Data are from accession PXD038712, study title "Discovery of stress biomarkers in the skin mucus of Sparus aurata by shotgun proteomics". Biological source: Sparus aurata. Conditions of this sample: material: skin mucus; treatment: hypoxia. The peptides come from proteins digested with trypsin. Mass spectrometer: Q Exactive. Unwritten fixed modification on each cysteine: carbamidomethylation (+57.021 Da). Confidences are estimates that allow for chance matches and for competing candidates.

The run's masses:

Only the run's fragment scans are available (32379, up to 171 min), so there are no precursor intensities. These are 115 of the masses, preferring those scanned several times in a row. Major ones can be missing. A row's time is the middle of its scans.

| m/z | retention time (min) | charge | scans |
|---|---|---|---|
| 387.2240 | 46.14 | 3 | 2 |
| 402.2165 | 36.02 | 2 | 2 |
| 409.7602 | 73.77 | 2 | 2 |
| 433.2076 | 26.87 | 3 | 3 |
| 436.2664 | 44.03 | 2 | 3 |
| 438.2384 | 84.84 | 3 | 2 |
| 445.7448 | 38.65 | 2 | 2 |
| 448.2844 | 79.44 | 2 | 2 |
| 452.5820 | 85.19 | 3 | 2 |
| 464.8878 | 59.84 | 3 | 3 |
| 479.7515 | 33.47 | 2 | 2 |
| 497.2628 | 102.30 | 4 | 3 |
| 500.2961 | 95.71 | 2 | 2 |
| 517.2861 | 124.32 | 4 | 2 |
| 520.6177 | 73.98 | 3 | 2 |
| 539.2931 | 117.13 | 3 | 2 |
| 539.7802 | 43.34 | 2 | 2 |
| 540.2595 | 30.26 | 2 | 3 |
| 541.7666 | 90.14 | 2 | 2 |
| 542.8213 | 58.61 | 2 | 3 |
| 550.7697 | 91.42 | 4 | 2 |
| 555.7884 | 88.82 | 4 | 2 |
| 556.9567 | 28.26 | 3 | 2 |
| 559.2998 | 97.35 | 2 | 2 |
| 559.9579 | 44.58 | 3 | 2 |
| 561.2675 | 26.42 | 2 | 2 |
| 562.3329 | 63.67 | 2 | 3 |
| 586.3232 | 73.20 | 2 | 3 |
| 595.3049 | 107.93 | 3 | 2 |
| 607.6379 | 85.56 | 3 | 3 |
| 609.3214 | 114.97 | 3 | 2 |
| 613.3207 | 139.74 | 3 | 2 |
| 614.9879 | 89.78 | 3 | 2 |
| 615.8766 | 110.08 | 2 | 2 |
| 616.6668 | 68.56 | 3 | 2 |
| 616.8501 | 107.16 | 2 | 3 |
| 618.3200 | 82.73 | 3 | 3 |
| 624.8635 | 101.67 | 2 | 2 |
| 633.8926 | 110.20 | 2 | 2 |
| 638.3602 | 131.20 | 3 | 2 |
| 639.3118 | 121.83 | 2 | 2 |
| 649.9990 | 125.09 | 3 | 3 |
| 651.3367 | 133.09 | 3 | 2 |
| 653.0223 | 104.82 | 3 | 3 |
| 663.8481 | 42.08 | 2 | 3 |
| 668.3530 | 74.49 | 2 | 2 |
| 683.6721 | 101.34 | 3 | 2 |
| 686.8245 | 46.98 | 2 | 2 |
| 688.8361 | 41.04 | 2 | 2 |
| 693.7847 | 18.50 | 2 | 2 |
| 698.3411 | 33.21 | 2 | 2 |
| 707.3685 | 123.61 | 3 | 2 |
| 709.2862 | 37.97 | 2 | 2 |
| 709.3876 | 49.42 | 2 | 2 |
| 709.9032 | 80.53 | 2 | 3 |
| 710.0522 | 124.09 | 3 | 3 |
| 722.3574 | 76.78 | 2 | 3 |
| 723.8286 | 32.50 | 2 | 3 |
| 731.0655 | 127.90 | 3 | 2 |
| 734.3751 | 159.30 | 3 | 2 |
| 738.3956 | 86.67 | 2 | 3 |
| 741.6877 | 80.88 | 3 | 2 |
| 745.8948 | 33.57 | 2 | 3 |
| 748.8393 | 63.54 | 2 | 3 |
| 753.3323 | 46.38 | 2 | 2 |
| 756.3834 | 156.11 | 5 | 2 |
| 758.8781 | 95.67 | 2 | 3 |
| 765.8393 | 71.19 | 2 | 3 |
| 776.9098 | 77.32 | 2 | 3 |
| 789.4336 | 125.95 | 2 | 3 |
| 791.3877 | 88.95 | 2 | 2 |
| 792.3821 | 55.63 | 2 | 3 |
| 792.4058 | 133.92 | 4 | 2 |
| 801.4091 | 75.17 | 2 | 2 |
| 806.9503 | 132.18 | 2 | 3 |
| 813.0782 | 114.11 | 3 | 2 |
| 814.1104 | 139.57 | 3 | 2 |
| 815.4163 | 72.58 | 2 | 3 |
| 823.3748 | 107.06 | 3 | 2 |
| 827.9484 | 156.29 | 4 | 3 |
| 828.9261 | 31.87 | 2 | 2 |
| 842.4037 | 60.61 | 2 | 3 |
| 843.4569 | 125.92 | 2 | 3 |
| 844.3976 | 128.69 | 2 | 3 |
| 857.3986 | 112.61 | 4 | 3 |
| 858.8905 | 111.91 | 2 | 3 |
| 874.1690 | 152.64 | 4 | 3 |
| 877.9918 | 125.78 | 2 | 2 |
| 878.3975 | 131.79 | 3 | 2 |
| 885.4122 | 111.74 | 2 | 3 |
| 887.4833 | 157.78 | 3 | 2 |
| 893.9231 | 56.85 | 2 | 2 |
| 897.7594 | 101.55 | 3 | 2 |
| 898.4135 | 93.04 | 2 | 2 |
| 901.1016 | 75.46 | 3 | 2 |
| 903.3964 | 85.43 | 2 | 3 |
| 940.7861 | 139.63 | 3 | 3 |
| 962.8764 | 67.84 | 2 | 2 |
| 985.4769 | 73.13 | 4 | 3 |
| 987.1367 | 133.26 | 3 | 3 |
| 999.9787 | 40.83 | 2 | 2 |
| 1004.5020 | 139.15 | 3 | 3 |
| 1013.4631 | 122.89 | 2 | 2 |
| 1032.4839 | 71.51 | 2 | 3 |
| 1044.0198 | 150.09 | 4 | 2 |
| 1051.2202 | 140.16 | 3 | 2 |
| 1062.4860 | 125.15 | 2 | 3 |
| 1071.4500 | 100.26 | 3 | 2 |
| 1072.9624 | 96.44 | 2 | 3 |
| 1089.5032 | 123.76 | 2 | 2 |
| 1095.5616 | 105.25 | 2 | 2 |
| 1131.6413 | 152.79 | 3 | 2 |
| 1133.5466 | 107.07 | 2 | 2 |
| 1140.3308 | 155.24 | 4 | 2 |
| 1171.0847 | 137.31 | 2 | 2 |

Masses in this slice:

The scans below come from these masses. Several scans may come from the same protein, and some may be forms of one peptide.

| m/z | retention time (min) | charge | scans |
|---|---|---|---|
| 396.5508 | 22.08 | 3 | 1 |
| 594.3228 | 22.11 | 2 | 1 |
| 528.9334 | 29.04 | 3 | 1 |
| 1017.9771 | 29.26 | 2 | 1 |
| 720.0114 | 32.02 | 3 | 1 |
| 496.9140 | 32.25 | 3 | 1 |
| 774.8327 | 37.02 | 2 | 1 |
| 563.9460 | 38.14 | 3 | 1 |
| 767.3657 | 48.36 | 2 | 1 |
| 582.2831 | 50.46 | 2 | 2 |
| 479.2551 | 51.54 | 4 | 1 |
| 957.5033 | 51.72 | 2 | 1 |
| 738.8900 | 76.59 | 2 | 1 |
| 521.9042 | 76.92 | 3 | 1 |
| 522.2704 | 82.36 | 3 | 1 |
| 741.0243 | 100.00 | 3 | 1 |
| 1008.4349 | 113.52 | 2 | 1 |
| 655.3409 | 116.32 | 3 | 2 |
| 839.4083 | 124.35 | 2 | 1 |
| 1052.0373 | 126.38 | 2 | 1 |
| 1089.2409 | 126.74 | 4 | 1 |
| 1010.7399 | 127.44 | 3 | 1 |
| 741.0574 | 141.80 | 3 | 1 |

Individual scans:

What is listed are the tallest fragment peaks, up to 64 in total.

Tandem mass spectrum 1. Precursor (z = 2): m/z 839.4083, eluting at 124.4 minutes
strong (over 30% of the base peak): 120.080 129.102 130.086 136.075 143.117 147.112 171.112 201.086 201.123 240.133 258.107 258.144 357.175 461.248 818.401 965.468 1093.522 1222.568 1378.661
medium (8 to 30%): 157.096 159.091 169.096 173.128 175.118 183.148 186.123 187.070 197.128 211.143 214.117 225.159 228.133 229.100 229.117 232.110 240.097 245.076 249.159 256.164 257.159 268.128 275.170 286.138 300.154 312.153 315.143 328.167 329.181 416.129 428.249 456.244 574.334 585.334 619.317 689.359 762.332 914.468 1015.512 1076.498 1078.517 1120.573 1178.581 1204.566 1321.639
Fragment ions: y1 +K 147.112, y2 +Q 275.170, y3 +W 461.248, y4 +I 574.334, y5 +D 689.359, y6 +E 818.401, y7 +F 965.468, y8 +Q 1093.522, y9 +E 1222.568, y10 +V 1321.639, y11 +G 1378.661, b2 +VA 171.112, b3 +E 300.154, b4 +G 357.175, b5 +V 456.244, y1-18 129.102, y1-17 130.086, y2-18 257.159, y2-17 258.144, y8-17 1076.498, y9-18 1204.566, a2 143.117, a4 329.181, a5 428.249, GV internal 157.096, EG internal 187.070, AE internal 201.086, VE-28 internal 201.123, VE internal 229.117, EQ-18 internal 240.097, ED internal 245.076, EQ internal 258.107, EGV-18 internal 268.128, EGV internal 286.138, WQ internal 315.143, Imm-F 120.080, Imm-W 159.091
Proposed peptides: {"VAEGVEQFEDIWQK": "secure"}

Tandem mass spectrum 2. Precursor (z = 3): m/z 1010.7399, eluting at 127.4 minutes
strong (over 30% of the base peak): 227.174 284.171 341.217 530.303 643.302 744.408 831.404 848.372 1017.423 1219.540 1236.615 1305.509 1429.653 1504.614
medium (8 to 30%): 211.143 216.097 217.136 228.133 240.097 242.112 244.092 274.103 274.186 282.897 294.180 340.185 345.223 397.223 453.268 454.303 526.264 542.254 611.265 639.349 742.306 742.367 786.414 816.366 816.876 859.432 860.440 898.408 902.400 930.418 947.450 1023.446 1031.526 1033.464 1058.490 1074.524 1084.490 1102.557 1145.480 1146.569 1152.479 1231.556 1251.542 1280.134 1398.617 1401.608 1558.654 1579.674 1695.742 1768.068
Fragment ions: y2 +HK 284.171, y4 +EE 542.254, y5 +T 643.302, y6 +V 742.367, y7 +C 902.400, y8 +D 1017.423, y9 +Q 1145.480, y10 +C 1305.509, b3 +WPL 397.223, b4 +E 526.264, b5 +L 639.349, b6 +F 786.414, b8 +CS 1033.464, b10 +AD 1219.540, SAD internal 274.103, PLE internal 340.185, PLEL internal 453.268
Proposed peptides: {"WPLELFCSADSCCVCQDCVTEEHK": "secure"}

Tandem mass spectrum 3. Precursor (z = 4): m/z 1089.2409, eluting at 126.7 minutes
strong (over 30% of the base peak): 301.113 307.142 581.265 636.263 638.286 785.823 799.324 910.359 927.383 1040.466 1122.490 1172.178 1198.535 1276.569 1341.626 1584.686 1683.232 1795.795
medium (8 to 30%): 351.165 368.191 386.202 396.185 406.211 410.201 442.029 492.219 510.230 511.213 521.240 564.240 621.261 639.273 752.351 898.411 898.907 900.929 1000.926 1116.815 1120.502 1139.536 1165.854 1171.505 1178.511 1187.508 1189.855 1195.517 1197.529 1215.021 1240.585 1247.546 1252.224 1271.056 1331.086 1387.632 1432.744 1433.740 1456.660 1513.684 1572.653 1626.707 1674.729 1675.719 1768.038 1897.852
Fragment ions: nothing assigned
Proposed peptides: no peptide assigned

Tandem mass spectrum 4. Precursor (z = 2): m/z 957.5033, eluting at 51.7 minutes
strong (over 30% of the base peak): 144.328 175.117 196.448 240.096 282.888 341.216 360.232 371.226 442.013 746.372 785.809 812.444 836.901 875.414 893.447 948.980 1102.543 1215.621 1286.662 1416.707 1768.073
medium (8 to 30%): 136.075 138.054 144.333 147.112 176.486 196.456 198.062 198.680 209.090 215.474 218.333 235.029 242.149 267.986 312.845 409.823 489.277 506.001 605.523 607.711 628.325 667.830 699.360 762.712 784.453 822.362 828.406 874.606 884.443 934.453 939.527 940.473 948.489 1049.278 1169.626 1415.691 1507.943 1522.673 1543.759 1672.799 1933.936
Fragment ions: y1 +K 147.112, y3 +GR 360.232, y4 +E 489.277, y7 +GAE 746.372, y8 +E 875.414, y10 +NL 1102.543, y11 +L 1215.621, y12 +A 1286.662, y13 +E 1415.691, y14 +Q 1543.759, y15 +E 1672.799, y15^2 836.901, y16^2 +L 893.447, b3 +KLE 371.226, b5 +QE 628.325, b6 +A 699.360, b7 +L 812.444, b16^2 884.443, a7 784.453, parent-18^2 948.489, parent-17^2 948.980, LNL internal 341.216
Proposed peptides: {"KLEQEALNLEGAEEGRK": "secure"}

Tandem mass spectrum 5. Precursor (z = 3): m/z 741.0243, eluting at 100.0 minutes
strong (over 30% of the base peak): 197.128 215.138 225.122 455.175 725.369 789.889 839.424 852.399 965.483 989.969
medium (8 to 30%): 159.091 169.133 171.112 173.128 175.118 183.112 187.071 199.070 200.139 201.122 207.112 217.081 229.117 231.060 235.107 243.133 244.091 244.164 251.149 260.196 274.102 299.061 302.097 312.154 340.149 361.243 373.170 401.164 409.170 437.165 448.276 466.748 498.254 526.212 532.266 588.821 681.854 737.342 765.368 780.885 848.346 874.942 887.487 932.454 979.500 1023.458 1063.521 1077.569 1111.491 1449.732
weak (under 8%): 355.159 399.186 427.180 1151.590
Fragment ions: y2 +LK 260.196, y3 +T 361.243, y4 +S 448.276, y9 1077.569, y10^2 +V 588.821, y12^2 +AD 681.854, y13 +S 1449.732, y13^2 725.369, y14^2 +E 789.889, y15^2 +V 839.424, y16^2 +A 874.942, y17^2 +D 932.454, y18^2 +D 989.969, b2 +EL 243.133, y14-18^2 780.885, b2-18 225.122, b3-18 340.149, b4-18 455.175, b5-18 526.212, a2 215.138, AV internal 171.112, DA internal 187.071, ES-18 internal 199.070, ES internal 217.081, LD internal 229.117, DD internal 231.060, SAD internal 274.102, DDA internal 302.097, SADV internal 373.170, DDAV internal 401.164
Proposed peptides: {"ELDDAVESADVMNREVSTLK": "secure"}
Likely interfering peptide: LSESVLSPSCFVR/2 at m/z 740.88, with y1 175.118, b2 201.122, y6 765.368, y7 852.399, y8 965.483, y10 1151.590

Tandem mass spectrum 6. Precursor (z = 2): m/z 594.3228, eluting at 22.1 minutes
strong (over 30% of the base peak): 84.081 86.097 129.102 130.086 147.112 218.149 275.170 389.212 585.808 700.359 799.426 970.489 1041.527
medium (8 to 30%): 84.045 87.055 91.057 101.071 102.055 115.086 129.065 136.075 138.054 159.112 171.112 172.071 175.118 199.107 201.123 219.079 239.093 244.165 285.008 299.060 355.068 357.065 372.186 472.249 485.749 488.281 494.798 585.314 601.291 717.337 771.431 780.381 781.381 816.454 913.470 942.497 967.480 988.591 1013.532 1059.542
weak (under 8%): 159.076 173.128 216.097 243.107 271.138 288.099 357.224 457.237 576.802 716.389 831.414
Fragment ions: y1 +K 147.112, y2 +A 218.149, y3 +G 275.170, y4 +N 389.212, y5 +V 488.281, y7 +EV 716.389, y8 +D 831.414, b2 +LS 201.123, b3 +R 357.224, b4 +D 472.249, b5 +E 601.291, b6 +V 700.359, b7 +V 799.426, b8 +N 913.470, b8^2 457.237, b9 +G 970.489, b9^2 485.749, b10 +A 1041.527, y1-18 129.102, y1-17 130.086, y4-17 372.186, a2 173.128, a7 771.431, a9 942.497, a10 1013.532, parent-18^2 585.314, parent-17^2 585.808, GA-28 internal 101.071, GA internal 129.065, NG internal 172.071, NGA internal 243.107, VNG internal 271.138, Imm-E-18 84.045, Imm-K-17 84.081, Imm-L/I 86.097, Imm-N 87.055, Imm-E 102.055
Proposed peptides: {"LSRDEVVNGAK": "secure"}

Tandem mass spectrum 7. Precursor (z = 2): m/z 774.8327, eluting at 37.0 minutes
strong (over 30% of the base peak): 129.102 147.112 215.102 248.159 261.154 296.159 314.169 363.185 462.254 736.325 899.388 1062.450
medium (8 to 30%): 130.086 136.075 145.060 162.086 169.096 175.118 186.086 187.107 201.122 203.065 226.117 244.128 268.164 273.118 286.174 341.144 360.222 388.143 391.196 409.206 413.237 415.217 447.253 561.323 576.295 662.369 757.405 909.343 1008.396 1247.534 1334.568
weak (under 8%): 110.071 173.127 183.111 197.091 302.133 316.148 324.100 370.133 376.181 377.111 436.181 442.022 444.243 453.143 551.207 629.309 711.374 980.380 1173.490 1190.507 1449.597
Fragment ions: y1 +K 147.112, y2 +N 261.154, y3 +V 360.222, y4 +S 447.253, y5 +E 576.295, y6 +C 736.325, y7 +Y 899.388, y8 +Y 1062.450, y9 +Q 1190.507, y10 +G 1247.534, y11 +S 1334.568, y12 +D 1449.597, b2 +VD 215.102, b3 +S 302.133, y1-18 129.102, y1-17 130.086, y2-17 244.128, y9-17 1173.490, b2-18 197.091, b4-18 341.144, a2 187.107, SG internal 145.060, GQ internal 186.086, DS internal 203.065, SGQ internal 273.118, ESV internal 316.148, YC internal 324.100, CES internal 377.111, DSGQ internal 388.143, SGQY internal 436.181, YCE internal 453.143, Imm-Y 136.075
Proposed peptides: {"VDSGQYYCESVNK": "secure"}

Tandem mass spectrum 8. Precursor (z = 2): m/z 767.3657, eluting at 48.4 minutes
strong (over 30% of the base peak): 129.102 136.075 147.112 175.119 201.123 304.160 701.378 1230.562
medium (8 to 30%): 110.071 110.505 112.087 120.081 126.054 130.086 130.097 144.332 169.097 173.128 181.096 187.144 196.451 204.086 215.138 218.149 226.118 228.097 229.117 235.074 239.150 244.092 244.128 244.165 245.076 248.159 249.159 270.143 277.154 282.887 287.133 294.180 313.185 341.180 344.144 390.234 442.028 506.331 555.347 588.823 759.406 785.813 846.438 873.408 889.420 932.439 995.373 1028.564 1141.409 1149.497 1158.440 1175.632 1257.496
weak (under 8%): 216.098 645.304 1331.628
Fragment ions: y1 +R 175.119, y2 +E 304.160, y7 889.420, y9 +ME 1149.497, b5 645.304, b7 +VE 873.408, b10 +LED 1230.562, y2-17 287.133, b2-17 239.150, Imm-R-17 112.087
Proposed peptides: {"VREMEVELEDER": "probable"}

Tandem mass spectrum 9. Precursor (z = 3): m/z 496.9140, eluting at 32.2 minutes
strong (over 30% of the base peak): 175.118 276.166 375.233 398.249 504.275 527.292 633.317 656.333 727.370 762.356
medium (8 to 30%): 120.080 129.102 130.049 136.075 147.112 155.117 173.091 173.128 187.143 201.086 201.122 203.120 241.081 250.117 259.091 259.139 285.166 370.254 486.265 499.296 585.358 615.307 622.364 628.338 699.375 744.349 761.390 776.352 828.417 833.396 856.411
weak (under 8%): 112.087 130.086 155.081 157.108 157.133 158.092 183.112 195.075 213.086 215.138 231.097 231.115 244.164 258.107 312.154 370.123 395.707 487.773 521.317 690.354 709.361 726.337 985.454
Fragment ions: y1 +R 175.118, y2 +T 276.166, y3 +V 375.233, y4 +E 504.275, y5 +E 633.317, y6 +E 762.356, y7 +A 833.396, b2 +RQ 285.166, b3 +L 398.249, b4 +E 527.292, b5 +E 656.333, b6 +A 727.370, b7 +E 856.411, b8 +E 985.454, y1-18 157.108, y1-17 158.092, y2-17 259.139, y4-18 486.265, y5-18 615.307, y6-18 744.349, b6-18 709.361, a3 370.254, a4 499.296, a5 628.338, a6 699.375, a7 828.417, EA-28 internal 173.091, VT-28 internal 173.128, VT-18 internal 183.112, EA internal 201.086, VT internal 201.122, EE-28 internal 231.097, EE-18 internal 241.081, EE internal 259.091, Imm-R-17 112.087
Proposed peptides: {"RQLEEAEEEVTR": "secure"}

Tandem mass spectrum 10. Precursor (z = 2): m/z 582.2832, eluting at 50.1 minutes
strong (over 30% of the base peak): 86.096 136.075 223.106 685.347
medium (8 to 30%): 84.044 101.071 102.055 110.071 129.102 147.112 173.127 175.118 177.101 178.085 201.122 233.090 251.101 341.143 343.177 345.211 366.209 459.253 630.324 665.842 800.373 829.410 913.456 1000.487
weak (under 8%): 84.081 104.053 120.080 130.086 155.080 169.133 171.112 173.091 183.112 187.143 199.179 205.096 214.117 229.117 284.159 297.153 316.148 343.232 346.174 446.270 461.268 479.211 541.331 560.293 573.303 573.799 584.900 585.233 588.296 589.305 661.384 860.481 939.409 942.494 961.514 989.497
Fragment ions: nothing assigned
Proposed peptides: no reliable match

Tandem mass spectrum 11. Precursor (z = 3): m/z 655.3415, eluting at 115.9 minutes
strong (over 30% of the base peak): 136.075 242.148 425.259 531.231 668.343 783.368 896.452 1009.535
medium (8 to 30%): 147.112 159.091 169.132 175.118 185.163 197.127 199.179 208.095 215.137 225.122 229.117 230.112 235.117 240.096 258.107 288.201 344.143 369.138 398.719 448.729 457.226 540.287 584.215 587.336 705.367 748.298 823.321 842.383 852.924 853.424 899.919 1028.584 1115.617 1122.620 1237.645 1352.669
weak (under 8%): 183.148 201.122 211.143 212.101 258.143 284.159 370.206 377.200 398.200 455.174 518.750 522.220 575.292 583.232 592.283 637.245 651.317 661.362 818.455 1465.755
Fragment ions: y1 +R 175.118, y2 +L 288.201, y3 +H 425.259, y4 +D 540.287, y5 +Q 668.343, y6 +D 783.368, y7 +L 896.452, y7^2 448.729, y8 +I 1009.535, y9 +L 1122.620, y10 +D 1237.645, y11 +D 1352.669, y12 +L 1465.755, b2 +LQ 242.148, b3 +Q 370.206, b7 842.383, y5-17 651.317, y14-18^2 852.924, y14-17^2 853.424, b2-17 225.122, LD-28 internal 201.122, LD internal 229.117, QE-28 internal 230.112, QE-18 internal 240.096, QE internal 258.107, LDD internal 344.143, LDDL internal 457.226
Proposed peptides: {"LQQELDDLILDQDHLR": "secure"}

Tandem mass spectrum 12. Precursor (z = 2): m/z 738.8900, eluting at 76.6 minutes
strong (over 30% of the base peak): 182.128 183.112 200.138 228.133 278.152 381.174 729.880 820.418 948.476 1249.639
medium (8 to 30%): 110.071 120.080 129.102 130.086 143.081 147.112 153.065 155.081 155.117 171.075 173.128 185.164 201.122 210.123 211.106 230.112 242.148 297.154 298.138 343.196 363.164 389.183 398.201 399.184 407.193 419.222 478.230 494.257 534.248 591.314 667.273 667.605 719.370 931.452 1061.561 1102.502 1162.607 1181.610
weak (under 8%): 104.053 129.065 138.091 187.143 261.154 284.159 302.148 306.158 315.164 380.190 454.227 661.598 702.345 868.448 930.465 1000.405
Fragment ions: y1 +K 147.112, y2 +M 278.152, y3 +E 407.193, y4 +A 478.230, y5 +L 591.314, y6 +Q 719.370, y7 +T 820.418, y8 +Q 948.476, y9 +L 1061.561, y10 +T 1162.607, y11 +S 1249.639, b2 +QV 228.133, b3 +S 315.164, y1-18 129.102, y1-17 130.086, y3-18 389.183, y6-17 702.345, y8-18 930.465, y8-17 931.452, b2-18 210.123, b2-17 211.106, b3-18 297.154, b3-17 298.138, b4-18 398.201, b4-17 399.184, b8-18 868.448, b11-18 1181.610, a2 200.138, parent-18^2 729.880, QT internal 230.112, LQ internal 242.148, TLQ internal 343.196, Imm-M 104.053
Proposed peptides: {"QVSTLQTQLAEMK": "secure"}

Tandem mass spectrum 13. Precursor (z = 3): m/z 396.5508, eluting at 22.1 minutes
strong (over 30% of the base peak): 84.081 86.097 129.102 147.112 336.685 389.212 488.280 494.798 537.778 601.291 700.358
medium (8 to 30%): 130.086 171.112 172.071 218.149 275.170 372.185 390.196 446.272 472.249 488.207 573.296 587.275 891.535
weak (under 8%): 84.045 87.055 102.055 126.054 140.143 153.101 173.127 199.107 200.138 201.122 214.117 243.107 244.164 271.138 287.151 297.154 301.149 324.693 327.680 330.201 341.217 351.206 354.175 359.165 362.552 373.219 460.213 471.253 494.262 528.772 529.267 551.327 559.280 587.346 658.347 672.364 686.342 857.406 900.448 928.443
Same neutral mass as scan 6, at another charge and at about the same time. Shared peaks include that scan's b4, b5, b6, y1, y2, y3, y4 and y5.
Fragment ions: y1 +K 147.112, y2 +A 218.149, y3 +G 275.170, y4 +N 389.212, y5 +V 488.280, y6 +V 587.346, y9^2 +RDE 494.262, y10^2 +S 537.778, b2 +LS 201.122, b4 +RD 472.249, b5 +E 601.291, b5^2 301.149, b6 +V 700.358, y1-18 129.102, y1-17 130.086, y2-18 200.138, y4-17 372.185, y5-17 471.253, y10-18^2 528.772, y10-17^2 529.267, a2 173.127, a5 573.296, a6 672.364, NG internal 172.071, VN internal 214.117, NGA internal 243.107, VNG internal 271.138, SRD internal 359.165, SRDE internal 488.207, Imm-E-18 84.045, Imm-K-17 84.081, Imm-L/I 86.097, Imm-N 87.055, Imm-E 102.055
Proposed peptides: {"LSRDEVVNGAK": "secure"}

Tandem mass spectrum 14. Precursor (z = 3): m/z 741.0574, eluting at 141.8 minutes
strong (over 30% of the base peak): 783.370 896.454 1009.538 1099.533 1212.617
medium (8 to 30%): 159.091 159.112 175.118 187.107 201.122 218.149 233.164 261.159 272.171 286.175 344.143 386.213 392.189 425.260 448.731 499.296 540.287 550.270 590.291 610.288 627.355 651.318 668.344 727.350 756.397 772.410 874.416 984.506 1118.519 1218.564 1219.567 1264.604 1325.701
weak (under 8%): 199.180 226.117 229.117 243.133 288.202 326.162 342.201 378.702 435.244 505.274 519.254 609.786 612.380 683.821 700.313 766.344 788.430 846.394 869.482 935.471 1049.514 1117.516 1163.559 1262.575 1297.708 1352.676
Against scan 11, this peptide measures about 257.15 Da heavier. Shared peaks include scan 11's y3, y4, y5, y6, y7, y7^2, y8 and y11. Shifted by that mass: that scan's b2 to 499.296 (b4 here), b3 to 627.355 (b5 here), b7 to 1099.533 (b9 here).
Fragment ions: y1 +R 175.118, y2 +L 288.202, y3 +H 425.260, y4 +D 540.287, y5 +Q 668.344, y6 +D 783.370, y6^2 392.189, y7 +L 896.454, y7^2 448.731, y8 +I 1009.538, y8^2 505.274, y11 +DDL 1352.676, b4 499.296, b5 +Q 627.355, b6 +E 756.397, b6^2 378.702, b7 +L 869.482, b7^2 435.244, b8 +D 984.506, b9 +D 1099.533, b9^2 550.270, b10 +L 1212.617, b11 +I 1325.701, y5-17 651.318, y5-17^2 326.162, y6-17 766.344, a11 1297.708, LD-28 internal 201.122, LD internal 229.117, EL internal 243.133, DLI internal 342.201, LDD internal 344.143
Proposed peptides: {"TRLQQELDDLILDQDHLR": "secure"}
Likely interfering peptide: IFTGWFHAWDAK/2 at m/z 739.86, with y2 218.149, b2 261.159, y4 519.254, y5 590.291, y6 727.350, y7 874.416, y9 1117.516, y10 1218.564

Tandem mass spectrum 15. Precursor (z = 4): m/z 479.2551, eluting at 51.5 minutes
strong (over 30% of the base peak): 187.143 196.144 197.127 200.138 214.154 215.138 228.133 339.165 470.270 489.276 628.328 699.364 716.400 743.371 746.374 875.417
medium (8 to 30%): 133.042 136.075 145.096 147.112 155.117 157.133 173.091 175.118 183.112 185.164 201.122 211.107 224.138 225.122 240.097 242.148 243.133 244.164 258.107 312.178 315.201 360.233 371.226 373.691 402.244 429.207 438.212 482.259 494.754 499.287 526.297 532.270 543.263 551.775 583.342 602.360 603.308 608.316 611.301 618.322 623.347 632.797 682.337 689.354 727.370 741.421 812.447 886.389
The same neutral mass as scan 4, at another charge and at about the same time. Shared peaks include scan 4's b5, b6, b7, y1, y3, y4, y7 and y8.
Fragment ions: y1 +K 147.112, y3 +GR 360.233, y4 +E 489.276, y5 +E 618.322, y6 +A 689.354, y7 +G 746.374, y7^2 373.691, y8 +E 875.417, y8^2 438.212, y9^2 +L 494.754, y10^2 +N 551.775, y11^2 +L 608.316, b3 +KLE 371.226, b4 +Q 499.287, b5 +E 628.328, b6 +A 699.364, b7 +L 812.447, y8-18^2 429.207, y10-17^2 543.263, b4-17 482.259, b5-17 611.301, b6-17 682.337, EGA-18 internal 240.097, EGA internal 258.107
Proposed peptides: {"KLEQEALNLEGAEEGRK": "secure"}

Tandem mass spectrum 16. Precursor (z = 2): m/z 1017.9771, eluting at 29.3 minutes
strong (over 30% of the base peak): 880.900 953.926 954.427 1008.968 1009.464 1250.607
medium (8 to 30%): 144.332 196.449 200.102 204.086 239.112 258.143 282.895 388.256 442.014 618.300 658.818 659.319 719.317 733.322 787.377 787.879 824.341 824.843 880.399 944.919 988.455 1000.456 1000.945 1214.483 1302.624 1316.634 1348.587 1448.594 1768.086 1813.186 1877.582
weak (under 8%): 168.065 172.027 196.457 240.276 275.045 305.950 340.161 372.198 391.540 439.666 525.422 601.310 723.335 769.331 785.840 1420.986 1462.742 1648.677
Fragment ions: y6 719.317, y11 1302.624, b2 +AQ 200.102, b5 +FDR 618.300, b6 +D 733.322, b10^2 601.310, b11 +D 1316.634, b11^2 658.818, b12^2 +E 723.335, b15^2 +QGE 880.399, b16^2 +E 944.919, y2-18 258.143, parent-18^2 1008.968, parent-17^2 1009.464, b11^2 13C 659.319
Proposed peptides: {"AQFDRDLQARDEQGEEK": "secure"}

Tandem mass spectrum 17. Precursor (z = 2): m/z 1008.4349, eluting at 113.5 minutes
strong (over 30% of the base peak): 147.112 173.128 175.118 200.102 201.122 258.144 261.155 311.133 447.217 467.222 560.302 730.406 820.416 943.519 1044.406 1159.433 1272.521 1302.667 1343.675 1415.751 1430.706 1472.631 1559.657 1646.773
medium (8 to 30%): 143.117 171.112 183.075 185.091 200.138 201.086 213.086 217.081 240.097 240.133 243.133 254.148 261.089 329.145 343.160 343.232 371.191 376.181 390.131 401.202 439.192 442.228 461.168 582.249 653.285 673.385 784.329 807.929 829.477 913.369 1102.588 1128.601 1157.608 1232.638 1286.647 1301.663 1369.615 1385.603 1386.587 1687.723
Fragment ions: y1 +R 175.118, y3 +YE 467.222, y4 +D 582.249, y5 +A 653.285, y6 +M 784.329, y7 +E 913.369, y8 +M 1044.406, y9 +D 1159.433, y10 +L 1272.521, y11 +L 1385.603, y12 +S 1472.631, y13 +S 1559.657, y14 +Q 1687.723, b2 +EA 201.086, b3 +Q 329.145, b2-18 183.075, b3-18 311.133, b4-18 439.192
Proposed peptides: {"EAQQSSLLDMEMADYER": "secure"}

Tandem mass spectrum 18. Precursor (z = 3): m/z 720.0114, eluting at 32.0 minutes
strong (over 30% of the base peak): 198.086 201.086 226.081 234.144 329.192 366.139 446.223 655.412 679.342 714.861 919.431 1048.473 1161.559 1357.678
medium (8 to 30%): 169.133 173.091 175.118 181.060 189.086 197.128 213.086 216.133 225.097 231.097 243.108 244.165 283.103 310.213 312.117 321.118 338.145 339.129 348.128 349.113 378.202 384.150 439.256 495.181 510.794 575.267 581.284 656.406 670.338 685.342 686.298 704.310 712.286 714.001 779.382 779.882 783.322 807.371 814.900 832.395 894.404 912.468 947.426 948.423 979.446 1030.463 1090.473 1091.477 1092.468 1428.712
Fragment ions: y2 +SK 234.144, y4 +PD 446.223, y5 +E 575.267, y6 +E 704.310, y7 +K 832.395, y8 +S 919.431, y9 +E 1048.473, y10 +I 1161.559, y10^2 581.284, y12 +PV 1357.678, y12^2 679.342, y13 +A 1428.712, y13^2 714.861, y14^2 +E 779.382, y15^2 +A 814.900, b2 +QN 243.108, y2-18 216.133, y6-18 686.298, y9-18 1030.463, y12-18^2 670.338, b2-18 225.097, b2-17 226.081, b3-17 283.103, b4-17 384.150, b7-18 712.286, b8-18 783.322, b10-18 979.446, parent-18^3 714.001, PV-28 internal 169.133, EA-28 internal 173.091, PV internal 197.128, EA internal 201.086, PD internal 213.086, TE internal 231.097, PVI internal 310.213, PVIE internal 439.256, y14^2 13C 779.882
Proposed peptides: {"QNGTEAEAPVIESKEEPDSK": "secure"}

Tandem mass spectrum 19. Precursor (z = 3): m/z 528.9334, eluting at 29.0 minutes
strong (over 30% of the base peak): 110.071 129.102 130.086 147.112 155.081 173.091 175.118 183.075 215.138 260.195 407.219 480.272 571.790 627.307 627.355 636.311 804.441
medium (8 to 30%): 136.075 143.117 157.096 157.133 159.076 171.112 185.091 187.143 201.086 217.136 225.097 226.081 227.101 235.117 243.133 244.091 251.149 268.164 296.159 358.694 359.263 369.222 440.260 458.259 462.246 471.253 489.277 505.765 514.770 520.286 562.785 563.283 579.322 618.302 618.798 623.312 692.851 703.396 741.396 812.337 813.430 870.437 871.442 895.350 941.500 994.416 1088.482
Fragment ions: y1 +K 147.112, y2 +L 260.195, y3 +V 359.263, y6 +NTE 703.396, y7 +T 804.441, y8 +H 941.500, y8^2 471.253, y9^2 +S 514.770, y10^2 +N 571.790, y11^2 +E 636.311, y12^2 +L 692.851, b2 +EA 201.086, y1-18 129.102, y1-17 130.086, y8-18^2 462.246, y9-18^2 505.765, y10-18^2 562.785, y11-18^2 627.307, b2-18 183.075, b3-18 296.159, a2 173.091, LE-28 internal 215.138, SH internal 225.097, EN-18 internal 226.081, LE internal 243.133, EN internal 244.091, Imm-H 110.071, y10-18^2 13C 563.283
Proposed peptides: {"EALENSHTNTEVLK": "secure"}

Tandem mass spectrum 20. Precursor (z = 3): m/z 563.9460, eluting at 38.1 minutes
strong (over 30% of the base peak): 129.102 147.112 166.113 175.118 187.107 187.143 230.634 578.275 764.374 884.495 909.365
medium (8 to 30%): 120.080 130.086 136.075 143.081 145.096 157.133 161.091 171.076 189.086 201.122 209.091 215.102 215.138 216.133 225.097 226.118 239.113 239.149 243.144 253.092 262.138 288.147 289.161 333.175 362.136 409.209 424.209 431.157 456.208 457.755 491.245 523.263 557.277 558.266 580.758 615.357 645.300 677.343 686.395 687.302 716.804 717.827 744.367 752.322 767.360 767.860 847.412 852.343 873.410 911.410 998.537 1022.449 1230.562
Compared with scan 8, this peptide measures about 156.10 Da heavier. Shared peaks include that scan's b5, b7, b10 and y1.
Fragment ions: y1 +R 175.118, y2^2 +R 166.113, y3^2 +E 230.634, y4^2 +D 288.147, y6^2 +LE 409.209, y8^2 +VE 523.263, y11^2 +EME 717.827, b5 645.300, b6 +V 744.367, b7 +E 873.410, b9^2 +LE 558.266, b10 +D 1230.562, y4-18 557.277, y5-17 687.302, b2-17 239.149, b2-17^2 120.080
Proposed peptides: {"VREMEVELEDERR": "secure"}

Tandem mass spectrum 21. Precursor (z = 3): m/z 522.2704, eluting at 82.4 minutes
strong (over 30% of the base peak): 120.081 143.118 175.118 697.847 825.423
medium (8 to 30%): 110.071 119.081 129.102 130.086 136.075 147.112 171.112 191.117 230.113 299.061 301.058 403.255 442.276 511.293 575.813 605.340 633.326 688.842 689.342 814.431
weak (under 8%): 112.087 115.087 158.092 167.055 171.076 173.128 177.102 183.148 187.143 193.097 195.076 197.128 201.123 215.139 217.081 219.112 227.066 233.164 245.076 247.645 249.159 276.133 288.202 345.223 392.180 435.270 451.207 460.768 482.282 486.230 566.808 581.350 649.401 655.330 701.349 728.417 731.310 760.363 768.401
Fragment ions: y1 +R 175.118, y2 +I 288.202, y3 +F 435.270, y5 +TL 649.401, y6^2 +R 403.255, y7^2 +D 460.768, y8^2 +T 511.293, y9^2 +E 575.813, y10^2 +D 633.326, y11^2 +E 697.847, b2 +GI 171.112, y1-17 158.092, y9-18^2 566.808, y11-18^2 688.842, a2 143.118, TL-28 internal 187.143, TL-18 internal 197.128, TL internal 215.139, TD internal 217.081, ED-18 internal 227.066, ED internal 245.076, Imm-R-17 112.087, Imm-F 120.081, y11-18^2 13C 689.342
Proposed peptides: {"GIEDETDRTLFIR": "secure"}

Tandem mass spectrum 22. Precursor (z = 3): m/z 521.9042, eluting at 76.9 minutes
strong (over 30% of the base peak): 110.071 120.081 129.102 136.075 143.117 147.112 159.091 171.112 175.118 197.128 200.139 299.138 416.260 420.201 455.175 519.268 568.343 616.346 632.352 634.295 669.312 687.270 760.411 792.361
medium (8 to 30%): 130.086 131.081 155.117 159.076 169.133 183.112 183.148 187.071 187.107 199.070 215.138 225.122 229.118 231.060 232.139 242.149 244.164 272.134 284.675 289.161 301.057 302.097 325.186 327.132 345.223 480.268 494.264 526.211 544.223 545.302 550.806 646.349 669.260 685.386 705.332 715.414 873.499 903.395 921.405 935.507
Fragment ions: y1 +R 175.118, y2 +N 289.161, y3 +M 420.201, y4 +V 519.268, y5 +D 634.295, y6 +A 705.332, y7 +S 792.361, y8 +E 921.405, b5 544.223, y2-17 272.134, y8-18 903.395, b2-18 225.122, b4-18 455.175, b5-18 526.211, a2 215.138, DDA internal 302.097
Proposed peptides: {"ELDDAVESADVMNR": "secure"}
Likely interfering peptide: EDHSFALDTEALGR/3 at m/z 520.91, with y2 232.139, y3 345.223, y4 416.260, y5 545.302, y6 646.349, b6 687.270

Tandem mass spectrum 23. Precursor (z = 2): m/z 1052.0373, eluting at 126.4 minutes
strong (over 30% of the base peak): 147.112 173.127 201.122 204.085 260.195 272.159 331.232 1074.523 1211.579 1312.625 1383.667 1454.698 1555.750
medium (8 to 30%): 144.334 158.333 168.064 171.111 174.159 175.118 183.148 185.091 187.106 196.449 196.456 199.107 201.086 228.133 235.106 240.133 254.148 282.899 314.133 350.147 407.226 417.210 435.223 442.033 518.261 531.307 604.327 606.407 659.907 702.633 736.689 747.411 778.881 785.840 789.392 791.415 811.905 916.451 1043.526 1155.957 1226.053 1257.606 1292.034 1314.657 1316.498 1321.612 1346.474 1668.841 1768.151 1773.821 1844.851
Fragment ions: y1 +K 147.112, y2 +L 260.195, y3 +A 331.232, y5 +AE 531.307, y7 +EE 789.392, y10 +GLD 1074.523, y11 +H 1211.579, y12 +T 1312.625, y13 +A 1383.667, y14 +A 1454.698, y15 +T 1555.750, y16 +L 1668.841, y17^2 +Y 916.451, b2 +SL 201.122, b3 +A 272.159, b4 +Y 435.223, b8 791.415, b13 1314.657, b3-18 254.148, b4-18 417.210, a2 173.127, a4 407.226, GL internal 171.111, EA internal 201.086, AY internal 235.106
Proposed peptides: {"SLAYLTAATHGLDEEAEALK": "secure"}

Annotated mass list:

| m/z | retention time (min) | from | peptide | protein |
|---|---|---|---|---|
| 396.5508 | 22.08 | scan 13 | LSRDEVVNGAK | MYH9 |
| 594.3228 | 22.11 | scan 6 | LSRDEVVNGAK | MYH9 |
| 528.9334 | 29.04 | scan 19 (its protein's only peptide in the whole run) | EALENSHTNTEVLK | chmp4c (rests on one peptide) |
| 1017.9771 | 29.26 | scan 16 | AQFDRDLQARDEQGEEK | MYH9 |
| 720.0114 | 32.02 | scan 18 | QNGTEAEAPVIESKEEPDSK | trim16 |
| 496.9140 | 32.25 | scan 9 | RQLEEAEEEVTR | MYH9 |
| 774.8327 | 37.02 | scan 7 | VDSGQYYCESVNK | f11r.1 |
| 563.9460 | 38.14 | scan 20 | VREMEVELEDERR | MYH9 |
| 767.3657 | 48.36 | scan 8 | VREMEVELEDER | MYH9 |
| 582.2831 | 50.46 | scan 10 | unlabelled | - |
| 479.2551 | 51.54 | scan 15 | KLEQEALNLEGAEEGRK | MYH9 |
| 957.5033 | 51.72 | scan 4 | KLEQEALNLEGAEEGRK | MYH9 |
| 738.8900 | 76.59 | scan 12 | QVSTLQTQLAEMK | MYH9 |
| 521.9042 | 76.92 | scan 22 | ELDDAVESADVMNR | MYH9 |
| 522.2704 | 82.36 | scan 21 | GIEDETDRTLFIR | rbm7 |
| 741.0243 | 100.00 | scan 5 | ELDDAVESADVMNREVSTLK | MYH9 |
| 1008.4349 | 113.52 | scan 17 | EAQQSSLLDMEMADYER | GCC2 |
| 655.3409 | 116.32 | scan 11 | LQQELDDLILDQDHLR | MYH9 |
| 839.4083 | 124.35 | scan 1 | VAEGVEQFEDIWQK | CNOT3 |
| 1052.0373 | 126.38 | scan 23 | SLAYLTAATHGLDEEAEALK | COPA |
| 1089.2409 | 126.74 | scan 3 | unlabelled | - |
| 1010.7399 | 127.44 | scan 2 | WPLELFCSADSCCVCQDCVTEEHK | trim16 |
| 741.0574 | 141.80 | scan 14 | TRLQQELDDLILDQDHLR | MYH9 |

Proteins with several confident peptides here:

- Scans 2 and 18: 2 peptides of Tripartite motif containing 16 (trim16, A0A671XPR1). These scans cover residues 66-85 and 196-219 of its 636 residues.
- Scans 4, 5, 6, 8, 9, 11, 12, 13, 14, 15, 16, 20 and 22: 11 peptides of Myosin-9 (MYH9, A0A671YFK1). These scans cover residues 1362-1374, 1376-1392, 1420-1437, 1571-1587, 1595-1607, 1663-1673, 1881-1892 and 1903-1922 of its 1960 residues.